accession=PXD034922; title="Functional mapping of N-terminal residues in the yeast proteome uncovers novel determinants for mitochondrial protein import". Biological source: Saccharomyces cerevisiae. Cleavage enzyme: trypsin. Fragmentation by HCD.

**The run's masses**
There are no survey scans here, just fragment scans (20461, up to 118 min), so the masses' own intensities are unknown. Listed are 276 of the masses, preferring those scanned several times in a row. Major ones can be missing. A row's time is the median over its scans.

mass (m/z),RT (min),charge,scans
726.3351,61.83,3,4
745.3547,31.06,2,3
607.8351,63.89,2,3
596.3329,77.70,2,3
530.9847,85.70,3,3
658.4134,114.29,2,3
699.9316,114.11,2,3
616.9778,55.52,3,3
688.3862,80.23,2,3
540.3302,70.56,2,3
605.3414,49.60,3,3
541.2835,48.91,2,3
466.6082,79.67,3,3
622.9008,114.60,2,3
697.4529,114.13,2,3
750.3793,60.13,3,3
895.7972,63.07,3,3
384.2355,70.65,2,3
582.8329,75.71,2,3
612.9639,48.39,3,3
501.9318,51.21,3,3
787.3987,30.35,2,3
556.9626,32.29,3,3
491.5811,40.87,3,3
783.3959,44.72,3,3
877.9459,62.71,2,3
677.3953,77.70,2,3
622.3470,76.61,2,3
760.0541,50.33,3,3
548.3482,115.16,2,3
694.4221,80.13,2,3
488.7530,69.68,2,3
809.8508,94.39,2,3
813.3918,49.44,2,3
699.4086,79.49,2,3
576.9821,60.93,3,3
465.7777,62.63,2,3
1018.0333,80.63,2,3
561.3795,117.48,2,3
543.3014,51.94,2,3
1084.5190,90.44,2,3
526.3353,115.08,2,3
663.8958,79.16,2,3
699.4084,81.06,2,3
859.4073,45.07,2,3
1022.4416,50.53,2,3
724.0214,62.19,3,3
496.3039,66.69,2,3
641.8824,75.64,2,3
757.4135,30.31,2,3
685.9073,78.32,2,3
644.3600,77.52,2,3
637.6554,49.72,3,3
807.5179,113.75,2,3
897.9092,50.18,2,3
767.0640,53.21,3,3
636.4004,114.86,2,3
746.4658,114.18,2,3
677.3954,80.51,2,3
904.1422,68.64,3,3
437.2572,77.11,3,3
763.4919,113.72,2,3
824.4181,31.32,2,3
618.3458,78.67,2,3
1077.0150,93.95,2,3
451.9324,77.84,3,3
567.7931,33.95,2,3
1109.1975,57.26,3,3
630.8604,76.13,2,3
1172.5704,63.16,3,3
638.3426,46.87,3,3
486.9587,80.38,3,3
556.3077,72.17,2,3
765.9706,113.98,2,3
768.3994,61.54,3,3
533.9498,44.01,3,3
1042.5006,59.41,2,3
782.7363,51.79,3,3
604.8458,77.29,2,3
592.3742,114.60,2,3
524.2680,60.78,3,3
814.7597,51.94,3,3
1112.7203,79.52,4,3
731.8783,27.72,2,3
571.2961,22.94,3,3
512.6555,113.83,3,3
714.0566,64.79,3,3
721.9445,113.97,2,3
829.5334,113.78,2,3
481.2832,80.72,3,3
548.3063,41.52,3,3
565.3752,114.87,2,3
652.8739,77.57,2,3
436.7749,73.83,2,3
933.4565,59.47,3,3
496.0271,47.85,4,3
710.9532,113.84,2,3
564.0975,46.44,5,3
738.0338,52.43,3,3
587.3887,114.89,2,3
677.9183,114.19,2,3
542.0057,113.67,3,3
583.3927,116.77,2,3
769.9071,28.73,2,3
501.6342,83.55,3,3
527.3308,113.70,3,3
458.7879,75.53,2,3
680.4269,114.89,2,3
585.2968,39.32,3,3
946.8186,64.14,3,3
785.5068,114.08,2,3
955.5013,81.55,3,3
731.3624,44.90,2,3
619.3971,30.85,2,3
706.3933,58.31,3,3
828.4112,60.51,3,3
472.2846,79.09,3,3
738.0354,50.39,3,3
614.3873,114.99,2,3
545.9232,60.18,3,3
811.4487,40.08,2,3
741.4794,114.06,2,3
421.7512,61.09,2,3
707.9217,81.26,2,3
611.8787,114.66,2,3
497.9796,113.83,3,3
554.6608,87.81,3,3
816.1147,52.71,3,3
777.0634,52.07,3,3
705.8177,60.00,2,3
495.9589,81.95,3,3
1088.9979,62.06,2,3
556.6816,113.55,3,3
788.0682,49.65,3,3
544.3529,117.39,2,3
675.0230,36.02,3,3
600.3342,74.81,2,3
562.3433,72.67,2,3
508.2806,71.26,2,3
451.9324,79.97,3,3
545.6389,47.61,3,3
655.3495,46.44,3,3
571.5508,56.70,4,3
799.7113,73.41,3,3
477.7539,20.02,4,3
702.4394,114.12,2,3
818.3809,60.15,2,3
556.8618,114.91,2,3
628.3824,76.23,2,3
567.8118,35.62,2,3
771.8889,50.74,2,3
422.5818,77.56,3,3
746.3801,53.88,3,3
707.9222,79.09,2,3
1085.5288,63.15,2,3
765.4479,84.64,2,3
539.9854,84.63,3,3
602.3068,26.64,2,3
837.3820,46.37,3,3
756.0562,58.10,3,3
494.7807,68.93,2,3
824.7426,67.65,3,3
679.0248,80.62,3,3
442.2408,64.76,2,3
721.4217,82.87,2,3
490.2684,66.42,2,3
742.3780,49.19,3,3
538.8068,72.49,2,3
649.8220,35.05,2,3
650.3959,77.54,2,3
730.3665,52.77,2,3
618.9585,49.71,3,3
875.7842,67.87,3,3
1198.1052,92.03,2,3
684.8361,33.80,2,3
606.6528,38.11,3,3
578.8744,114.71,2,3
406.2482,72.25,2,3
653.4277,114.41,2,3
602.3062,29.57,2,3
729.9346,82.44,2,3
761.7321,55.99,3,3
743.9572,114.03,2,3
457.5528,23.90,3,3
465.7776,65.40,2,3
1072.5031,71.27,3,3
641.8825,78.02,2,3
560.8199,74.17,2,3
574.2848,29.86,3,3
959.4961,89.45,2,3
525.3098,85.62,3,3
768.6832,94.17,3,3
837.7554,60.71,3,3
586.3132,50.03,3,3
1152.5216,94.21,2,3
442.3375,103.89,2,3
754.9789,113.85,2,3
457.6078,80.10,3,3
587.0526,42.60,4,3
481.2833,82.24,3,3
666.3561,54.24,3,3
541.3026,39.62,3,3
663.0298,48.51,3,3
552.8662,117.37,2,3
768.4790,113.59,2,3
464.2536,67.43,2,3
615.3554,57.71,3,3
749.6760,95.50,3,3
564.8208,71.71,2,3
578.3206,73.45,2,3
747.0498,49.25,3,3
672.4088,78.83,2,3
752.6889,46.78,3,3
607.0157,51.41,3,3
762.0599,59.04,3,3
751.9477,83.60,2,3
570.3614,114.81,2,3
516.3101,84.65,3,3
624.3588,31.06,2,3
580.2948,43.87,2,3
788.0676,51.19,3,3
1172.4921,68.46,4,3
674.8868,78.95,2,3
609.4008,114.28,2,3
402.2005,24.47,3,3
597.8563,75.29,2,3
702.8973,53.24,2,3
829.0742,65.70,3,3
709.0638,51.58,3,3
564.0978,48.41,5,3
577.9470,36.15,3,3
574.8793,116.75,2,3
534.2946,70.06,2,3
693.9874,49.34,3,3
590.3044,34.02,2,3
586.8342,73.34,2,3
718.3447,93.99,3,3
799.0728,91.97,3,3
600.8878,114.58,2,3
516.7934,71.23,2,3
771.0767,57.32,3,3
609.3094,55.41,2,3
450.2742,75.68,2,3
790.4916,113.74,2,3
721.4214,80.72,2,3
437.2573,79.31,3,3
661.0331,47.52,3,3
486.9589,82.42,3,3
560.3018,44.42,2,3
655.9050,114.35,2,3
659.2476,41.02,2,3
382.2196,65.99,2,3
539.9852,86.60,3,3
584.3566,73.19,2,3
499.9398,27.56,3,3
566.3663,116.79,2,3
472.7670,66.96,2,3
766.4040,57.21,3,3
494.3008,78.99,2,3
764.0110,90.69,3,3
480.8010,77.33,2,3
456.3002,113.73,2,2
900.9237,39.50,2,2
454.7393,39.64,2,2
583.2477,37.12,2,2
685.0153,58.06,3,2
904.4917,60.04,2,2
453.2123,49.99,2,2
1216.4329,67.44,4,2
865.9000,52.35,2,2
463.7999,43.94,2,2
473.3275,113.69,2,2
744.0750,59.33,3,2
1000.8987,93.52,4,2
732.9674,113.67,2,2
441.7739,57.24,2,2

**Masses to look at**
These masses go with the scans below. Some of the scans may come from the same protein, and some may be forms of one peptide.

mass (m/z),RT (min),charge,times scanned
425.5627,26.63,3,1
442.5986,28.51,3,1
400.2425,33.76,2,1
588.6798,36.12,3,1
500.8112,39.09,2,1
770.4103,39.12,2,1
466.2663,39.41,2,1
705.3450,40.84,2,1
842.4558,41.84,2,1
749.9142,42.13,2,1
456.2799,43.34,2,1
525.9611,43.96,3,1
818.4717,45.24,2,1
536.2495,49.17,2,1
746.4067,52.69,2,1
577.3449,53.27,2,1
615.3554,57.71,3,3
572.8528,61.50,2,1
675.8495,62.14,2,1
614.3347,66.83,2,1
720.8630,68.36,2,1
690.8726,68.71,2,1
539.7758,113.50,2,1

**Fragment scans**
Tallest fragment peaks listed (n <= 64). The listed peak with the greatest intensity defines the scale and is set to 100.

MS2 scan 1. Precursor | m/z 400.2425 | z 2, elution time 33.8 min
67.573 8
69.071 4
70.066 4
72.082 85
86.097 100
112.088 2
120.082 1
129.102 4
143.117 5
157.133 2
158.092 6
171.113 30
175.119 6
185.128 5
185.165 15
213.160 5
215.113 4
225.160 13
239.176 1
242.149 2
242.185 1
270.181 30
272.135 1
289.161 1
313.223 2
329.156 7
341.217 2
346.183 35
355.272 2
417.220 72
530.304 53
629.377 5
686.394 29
Rank 1: LGVNLQR
P(correct): 0.90
Protein: Transcription factor MBP1 (MBP1, P39678)
Interpreted peaks: imm(V) 72.082 | imm(L/I) 86.097 | imm(R-NH3) 112.088 | a2 143.117 | y1-NH3 158.092 | b2 171.113 | y1 175.119 | int(LQ) 242.149 | a3 242.185 | b3 270.181 | y4 530.304 | y5 629.377 | y6 686.394

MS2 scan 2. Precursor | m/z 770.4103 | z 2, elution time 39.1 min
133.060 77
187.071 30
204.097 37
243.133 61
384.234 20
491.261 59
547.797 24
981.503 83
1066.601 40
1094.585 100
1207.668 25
Rank 1: QRVPLSDNAIIEAN
P(correct): 0.90
Protein: Large ribosomal subunit protein uL30A (RPL7A, P05737) (or a close relative)
Interpreted peaks: y1 133.060 | y2-NH3 187.071 | y2 204.097 | int(IE) 243.133 | b3 384.234 | b9++ 491.261 | b10++ 547.797 | b9 981.503 | a10 1066.601 | b10 1094.585 | b11 1207.668

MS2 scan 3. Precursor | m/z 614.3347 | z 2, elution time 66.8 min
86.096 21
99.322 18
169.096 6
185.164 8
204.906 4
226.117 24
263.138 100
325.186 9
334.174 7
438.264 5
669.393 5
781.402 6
Rank 1: no confident match

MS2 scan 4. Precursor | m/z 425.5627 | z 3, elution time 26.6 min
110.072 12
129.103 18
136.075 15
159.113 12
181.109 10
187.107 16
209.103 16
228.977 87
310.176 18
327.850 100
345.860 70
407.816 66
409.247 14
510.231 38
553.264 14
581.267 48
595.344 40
Rank 1: HAVSDAVSVVYK
P(correct): 0.99
Protein: General negative regulator of transcription subunit 1 (CDC39, P25655)
Interpreted peaks: imm(H) 110.072 | y1-H2O 129.103 | imm(Y) 136.075 | a2 181.109 | b2 209.103 | y2 310.176 | y3 409.247 | b5 510.231 | b6 581.267 | y5 595.344

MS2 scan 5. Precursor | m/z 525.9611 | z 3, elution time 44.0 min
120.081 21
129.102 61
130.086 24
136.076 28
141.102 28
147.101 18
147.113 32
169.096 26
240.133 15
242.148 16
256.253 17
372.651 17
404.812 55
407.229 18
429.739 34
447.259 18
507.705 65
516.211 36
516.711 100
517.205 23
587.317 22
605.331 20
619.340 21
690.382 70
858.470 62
Rank 1: QIISYLPAATATQAK
P(correct): 0.99
Protein: Elongator complex protein 5 (IKI1, P38874)
Interpreted peaks: y1-H2O 129.102 | y1-NH3 130.086 | imm(Y) 136.076 | int(PA-CO) 141.102 | y1 147.113 | int(PA) 169.096 | int(PAA) 240.133 | b2 242.148 | y9++ 429.739 | y4 447.259 | b5-H2O 587.317 | b5 605.331 | y6 619.340 | y7 690.382 | y9 858.470

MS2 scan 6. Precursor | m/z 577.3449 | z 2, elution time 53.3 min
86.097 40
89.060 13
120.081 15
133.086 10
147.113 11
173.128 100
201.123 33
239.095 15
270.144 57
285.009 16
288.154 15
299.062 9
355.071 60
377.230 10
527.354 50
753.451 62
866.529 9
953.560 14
Rank 1: SLSLPEPLGLK
P(correct): 0.99
Protein: General negative regulator of transcription subunit 1 (CDC39, P25655)
Interpreted peaks: imm(L/I) 86.097 | y1 147.113 | a2 173.128 | b2 201.123 | b3-H2O 270.144 | b3 288.154 | y7++ 377.230 | y5 527.354 | y7 753.451 | y8 866.529 | y9 953.560

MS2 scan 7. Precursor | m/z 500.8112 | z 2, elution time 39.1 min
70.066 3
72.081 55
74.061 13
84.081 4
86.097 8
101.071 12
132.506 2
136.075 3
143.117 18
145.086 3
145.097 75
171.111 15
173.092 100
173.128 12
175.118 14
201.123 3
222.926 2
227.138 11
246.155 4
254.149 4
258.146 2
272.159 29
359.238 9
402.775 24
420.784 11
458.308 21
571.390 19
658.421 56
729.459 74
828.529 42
Rank 1: TAVASLVLAR
P(correct): 0.99
Protein: Large ribosomal subunit protein uL4A (RPL4A, P10664) (or a close relative)
Interpreted peaks: imm(V) 72.081 | a1 74.061 | imm(L/I) 86.097 | int(AV-CO) 143.117 | a2 145.097 | int(AV) 171.111 | b2 173.092 | int(SL-CO) 173.128 | y1 175.118 | int(SL) 201.123 | y2 246.155 | b3-H2O 254.149 | int(VAS) 258.146 | b3 272.159 | y3 359.238 | y4 458.308 | y5 571.390 | y6 658.421 | y7 729.459 | y8 828.529

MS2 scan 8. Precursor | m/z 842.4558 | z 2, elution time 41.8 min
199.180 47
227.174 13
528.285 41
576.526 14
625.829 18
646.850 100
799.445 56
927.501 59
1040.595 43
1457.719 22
Rank 1: IINSSEIQSAIRPAGQ
P(correct): 0.90
Protein: Large ribosomal subunit protein uL4A (RPL4A, P10664) (or a close relative)
Interpreted peaks: a2 199.180 | b2 227.174 | y5 528.285 | y8 799.445 | y9 927.501 | y10 1040.595 | y14 1457.719

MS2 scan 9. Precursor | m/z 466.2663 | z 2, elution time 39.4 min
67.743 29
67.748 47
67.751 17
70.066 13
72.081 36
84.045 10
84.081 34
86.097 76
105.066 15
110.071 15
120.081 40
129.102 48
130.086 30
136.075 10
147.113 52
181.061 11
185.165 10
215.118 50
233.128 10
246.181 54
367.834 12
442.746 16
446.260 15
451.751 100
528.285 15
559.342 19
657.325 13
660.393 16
Rank 1: no peptide assigned

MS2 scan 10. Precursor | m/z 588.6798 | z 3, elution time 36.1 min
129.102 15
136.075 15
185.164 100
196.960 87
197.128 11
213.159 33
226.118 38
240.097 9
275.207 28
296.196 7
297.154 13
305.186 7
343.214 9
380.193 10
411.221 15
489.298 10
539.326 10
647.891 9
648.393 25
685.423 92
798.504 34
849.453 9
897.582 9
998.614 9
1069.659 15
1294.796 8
Rank 1: VIQEPQATVLPVVDKK
P(correct): 0.99
Protein: Ubiquitin carboxyl-terminal hydrolase 3 (UBP3, Q01477)
Interpreted peaks: y1-H2O 129.102 | a2 185.164 | int(PV) 197.128 | b2 213.159 | int(PQ) 226.118 | y2 275.207 | int(PVV) 296.196 | int(PQA) 297.154 | y6++ 343.214 | int(PVVD) 411.221 | y4 489.298 | y12++ 647.891 | y6 685.423 | y7 798.504 | b8-H2O 849.453 | y8 897.582 | y9 998.614 | y10 1069.659

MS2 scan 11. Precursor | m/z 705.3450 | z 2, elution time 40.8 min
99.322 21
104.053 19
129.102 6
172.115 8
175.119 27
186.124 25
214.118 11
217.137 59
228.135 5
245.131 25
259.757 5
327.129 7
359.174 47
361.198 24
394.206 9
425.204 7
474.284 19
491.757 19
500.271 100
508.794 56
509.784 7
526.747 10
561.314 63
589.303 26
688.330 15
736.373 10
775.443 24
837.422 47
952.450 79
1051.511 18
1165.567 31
Rank 1: MLNVDTFGQASAR
P(correct): 0.99
Protein: Protein SCD6 (SCD6, P45978)
Interpreted peaks: imm(M) 104.053 | y1 175.119 | int(NV-CO) 186.124 | int(NV) 214.118 | a2 217.137 | int(LN) 228.135 | b2 245.131 | b3 359.174 | y6 589.303 | y7 736.373 | y8 837.422 | y9 952.450 | y10 1051.511 | y11 1165.567

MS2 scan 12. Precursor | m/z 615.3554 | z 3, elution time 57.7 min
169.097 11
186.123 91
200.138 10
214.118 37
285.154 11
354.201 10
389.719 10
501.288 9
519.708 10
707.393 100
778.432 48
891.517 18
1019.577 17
Rank 1: NVASLNLLQLAPGAHLGR
P(correct): 0.90
Protein: Large ribosomal subunit protein uL4A (RPL4A, P10664) (or a close relative)
Interpreted peaks: int(AP) 169.097 | a2 186.123 | b2 214.118 | b3 285.154 | y7++ 354.201 | y8++ 389.719 | y7 707.393 | y8 778.432 | y9 891.517 | y10 1019.577

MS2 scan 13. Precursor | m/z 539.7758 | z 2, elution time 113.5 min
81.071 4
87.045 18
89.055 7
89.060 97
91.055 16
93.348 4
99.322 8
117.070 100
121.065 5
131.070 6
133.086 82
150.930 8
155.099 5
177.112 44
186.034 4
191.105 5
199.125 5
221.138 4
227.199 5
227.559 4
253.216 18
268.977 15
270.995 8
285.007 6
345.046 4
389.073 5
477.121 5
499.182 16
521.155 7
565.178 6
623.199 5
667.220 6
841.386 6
Rank 1: unidentified

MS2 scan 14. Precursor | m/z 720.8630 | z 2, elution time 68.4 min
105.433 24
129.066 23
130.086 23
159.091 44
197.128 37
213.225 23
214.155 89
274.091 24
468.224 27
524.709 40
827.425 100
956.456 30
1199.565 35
Rank 1: QIGWEGFDTFLK
P(correct): 0.90
Protein: General negative regulator of transcription subunit 1 (CDC39, P25655)
Interpreted peaks: y1-NH3 130.086 | imm(W) 159.091 | a2 214.155 | b4-NH3 468.224 | y7 827.425 | y8 956.456 | y10 1199.565

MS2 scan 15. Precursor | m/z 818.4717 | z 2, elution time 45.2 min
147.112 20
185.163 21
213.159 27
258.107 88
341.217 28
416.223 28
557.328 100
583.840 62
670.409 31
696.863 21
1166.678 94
Compared with scan 10, this peptide measures about 128.09 Da lighter. Shared peaks include that scan's b2. Shifted by that mass, divided by the ion's charge: scan 10's y2 to 147.112 (y1 here), y6 to 557.328 (y5 here), y7 to 670.409 (y6 here), y12++ to 583.840 (y11++ here).
Rank 1: VIQEPQATVLPVVDK
P(correct): 0.90
Protein: Ubiquitin carboxyl-terminal hydrolase 3 (UBP3, Q01477)
Interpreted peaks: y1 147.112 | a2 185.163 | b2 213.159 | int(QE) 258.107 | b3 341.217 | y5 557.328 | y11++ 583.840 | y6 670.409 | y11 1166.678

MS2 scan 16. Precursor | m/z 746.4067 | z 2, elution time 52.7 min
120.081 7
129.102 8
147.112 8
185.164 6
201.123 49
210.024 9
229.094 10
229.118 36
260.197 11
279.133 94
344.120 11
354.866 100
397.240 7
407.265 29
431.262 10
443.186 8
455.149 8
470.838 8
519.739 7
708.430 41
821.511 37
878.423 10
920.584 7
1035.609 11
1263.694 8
Rank 1: VENNDVITTVFIK
P(correct): 0.99
Protein: General negative regulator of transcription subunit 1 (CDC39, P25655)
Interpreted peaks: imm(F) 120.081 | y1-H2O 129.102 | y1 147.112 | a2 201.123 | int(NN) 229.094 | b2 229.118 | y2 260.197 | int(NND) 344.120 | y3 407.265 | int(NNDV) 443.186 | y6 708.430 | y7 821.511 | y8 920.584 | y9 1035.609 | y11 1263.694

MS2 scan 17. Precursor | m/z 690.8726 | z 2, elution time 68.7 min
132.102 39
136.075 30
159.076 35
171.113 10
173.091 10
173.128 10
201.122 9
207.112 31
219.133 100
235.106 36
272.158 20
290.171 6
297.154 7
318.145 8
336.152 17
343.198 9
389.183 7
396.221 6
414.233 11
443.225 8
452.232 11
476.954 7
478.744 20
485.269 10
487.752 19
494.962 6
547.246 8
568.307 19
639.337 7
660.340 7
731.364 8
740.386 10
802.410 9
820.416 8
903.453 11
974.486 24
Rank 1: YATASAIAATAVASL
P(correct): 0.90
Protein: Large ribosomal subunit protein uL4A (RPL4A, P10664) (or a close relative)
Interpreted peaks: y1 132.102 | imm(Y) 136.075 | int(AS) 159.076 | int(AV) 171.113 | int(AT) 173.091 | y2-H2O 201.122 | a2 207.112 | y2 219.133 | b2 235.106 | y3-H2O 272.158 | y3 290.171 | b3-H2O 318.145 | b3 336.152 | int(ASAI) 343.198 | b4-H2O 389.183 | b6-H2O 547.246 | b7-H2O 660.340 | b8-H2O 731.364 | b9-H2O 802.410 | b9 820.416 | b10-H2O 903.453 | b11-H2O 974.486

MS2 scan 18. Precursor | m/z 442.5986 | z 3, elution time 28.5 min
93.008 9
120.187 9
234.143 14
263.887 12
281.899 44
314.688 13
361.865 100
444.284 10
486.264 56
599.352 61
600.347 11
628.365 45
Rank 1: RTVEIVPSPISK
P(correct): 0.90
Protein: Ubiquitin carboxyl-terminal hydrolase 3 (UBP3, Q01477)
Interpreted peaks: y2 234.143 | y6++ 314.688 | y4 444.284 | b4 486.264 | b5 599.352 | y6 628.365

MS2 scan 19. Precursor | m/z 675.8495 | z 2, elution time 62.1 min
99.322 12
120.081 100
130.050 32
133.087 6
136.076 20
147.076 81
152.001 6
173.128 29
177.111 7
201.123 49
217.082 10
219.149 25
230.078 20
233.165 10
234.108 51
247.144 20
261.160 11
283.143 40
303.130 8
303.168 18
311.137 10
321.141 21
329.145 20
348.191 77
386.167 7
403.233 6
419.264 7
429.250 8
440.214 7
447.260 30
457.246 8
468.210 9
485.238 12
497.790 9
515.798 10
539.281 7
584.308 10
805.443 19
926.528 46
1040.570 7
Rank 1: SLFVVGVDNVSSQ
P(correct): 0.99
Protein: Large ribosomal subunit protein uL10 (RPP0, P05317)
Interpreted peaks: imm(F) 120.081 | y1-NH3 130.050 | y1 147.076 | a2 173.128 | b2 201.123 | y2-NH3 217.082 | int(FV-CO) 219.149 | int(DN) 230.078 | int(LF-CO) 233.165 | y2 234.108 | int(FV) 247.144 | int(LF) 261.160 | y3-H2O 303.130 | y3 321.141 | int(VDN) 329.145 | b3 348.191 | int(GVDN) 386.167 | int(FVVG) 403.233 | a4 419.264 | b4-H2O 429.250 | b4 447.260

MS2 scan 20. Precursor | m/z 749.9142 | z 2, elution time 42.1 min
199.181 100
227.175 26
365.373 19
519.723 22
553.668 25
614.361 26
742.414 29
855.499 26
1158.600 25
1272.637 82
Against scan 8, the neutral mass is about 185.08 Da lighter. Shared peaks include scan 8's b2. Shifted by that mass: that scan's y8 to 614.361 (y6 here), y9 to 742.414 (y7 here), y10 to 855.499 (y8 here), y14 to 1272.637 (y12 here).
Rank 1: IINSSEIQSAIRPA
P(correct): 0.90
Protein: Large ribosomal subunit protein uL4A (RPL4A, P10664) (or a close relative)
Interpreted peaks: a2 199.181 | b2 227.175 | y6 614.361 | y7 742.414 | y8 855.499 | y11 1158.600 | y12 1272.637

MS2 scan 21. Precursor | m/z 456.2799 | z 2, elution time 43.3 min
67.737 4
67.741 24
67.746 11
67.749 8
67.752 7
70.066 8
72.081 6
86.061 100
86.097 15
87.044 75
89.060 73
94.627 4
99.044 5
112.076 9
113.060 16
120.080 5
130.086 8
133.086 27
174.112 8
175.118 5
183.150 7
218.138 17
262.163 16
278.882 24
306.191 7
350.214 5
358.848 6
Rank 1: unassigned

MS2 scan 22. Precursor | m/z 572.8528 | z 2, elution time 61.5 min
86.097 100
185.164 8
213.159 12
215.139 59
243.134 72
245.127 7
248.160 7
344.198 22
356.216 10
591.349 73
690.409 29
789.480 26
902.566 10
Rank 1: LEIVVPFVTK
P(correct): 0.99
Protein: General negative regulator of transcription subunit 1 (CDC39, P25655)
Interpreted peaks: imm(L/I) 86.097 | int(IV-CO) 185.164 | int(IV) 213.159 | a2 215.139 | b2 243.134 | int(PF) 245.127 | y2 248.160 | int(VPF) 344.198 | b3 356.216 | y5 591.349 | y6 690.409 | y7 789.480 | y8 902.566

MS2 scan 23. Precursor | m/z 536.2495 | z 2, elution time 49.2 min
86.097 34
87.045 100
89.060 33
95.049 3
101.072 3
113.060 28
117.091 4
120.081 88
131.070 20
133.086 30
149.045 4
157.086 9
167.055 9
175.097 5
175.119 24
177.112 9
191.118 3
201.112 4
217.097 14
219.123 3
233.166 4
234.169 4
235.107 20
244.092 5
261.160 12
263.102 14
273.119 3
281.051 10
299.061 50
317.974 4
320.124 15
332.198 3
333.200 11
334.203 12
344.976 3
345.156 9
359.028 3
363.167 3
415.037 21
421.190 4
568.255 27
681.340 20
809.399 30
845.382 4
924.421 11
Rank 1: FDGALFMDR
P(correct): 0.99
Protein: Serine/arginine (SR)-type shuttling mRNA binding protein GBP2 (GBP2, P25555)
Interpreted peaks: imm(L/I) 86.097 | imm(F) 120.081 | y1 175.119 | a2 235.107 | int(DGA) 244.092 | b2 263.102 | y2-NH3 273.119 | b3 320.124 | int(ALF) 332.198 | y3 421.190 | y4 568.255 | y5 681.340 | y7 809.399 | y8 924.421

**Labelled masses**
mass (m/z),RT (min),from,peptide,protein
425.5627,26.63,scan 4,HAVSDAVSVVYK,CDC39
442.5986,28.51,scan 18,RTVEIVPSPISK,UBP3
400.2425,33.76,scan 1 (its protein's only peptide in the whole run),LGVNLQR,MBP1 (rests on one peptide)
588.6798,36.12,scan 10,VIQEPQATVLPVVDKK,UBP3
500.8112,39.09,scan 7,TAVASLVLAR,RPL4A (or a close relative)
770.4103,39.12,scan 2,QRVPLSDNAIIEAN,RPL7A (or a close relative)
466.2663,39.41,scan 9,unknown,-
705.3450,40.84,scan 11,MLNVDTFGQASAR,SCD6
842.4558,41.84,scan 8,IINSSEIQSAIRPAGQ,RPL4A (or a close relative)
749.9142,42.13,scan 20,IINSSEIQSAIRPA,RPL4A (or a close relative)
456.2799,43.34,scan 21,unknown,-
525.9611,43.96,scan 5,QIISYLPAATATQAK,IKI1
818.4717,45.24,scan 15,VIQEPQATVLPVVDK,UBP3
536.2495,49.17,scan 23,FDGALFMDR,GBP2
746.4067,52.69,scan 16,VENNDVITTVFIK,CDC39
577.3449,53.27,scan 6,SLSLPEPLGLK,CDC39
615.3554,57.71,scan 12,NVASLNLLQLAPGAHLGR,RPL4A (or a close relative)
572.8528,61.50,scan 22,LEIVVPFVTK,CDC39
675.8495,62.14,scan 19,SLFVVGVDNVSSQ,RPP0
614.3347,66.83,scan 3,unknown,-
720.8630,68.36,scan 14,QIGWEGFDTFLK,CDC39
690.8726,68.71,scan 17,YATASAIAATAVASL,RPL4A (or a close relative)
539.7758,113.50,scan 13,unknown,-

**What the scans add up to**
- Scans 4, 6, 14, 16 and 22: 5 peptides of General negative regulator of transcription subunit 1 (CDC39, P25655). These scans cover residues 489-500, 918-927, 1245-1255, 1586-1598 and 1796-1807 of its 2108 residues.
- Scans 7, 8, 12, 17 and 20: 5 peptides of Large ribosomal subunit protein uL4A (RPL4A, P10664). These scans cover residues 120-138, 229-246 and 289-304 of its 362 residues. Each could also come from a close relative.
- Scans 10, 15 and 18: 3 peptides of Ubiquitin carboxyl-terminal hydrolase 3 (UBP3, Q01477). These scans cover residues 309-324 and 688-699 of its 912 residues.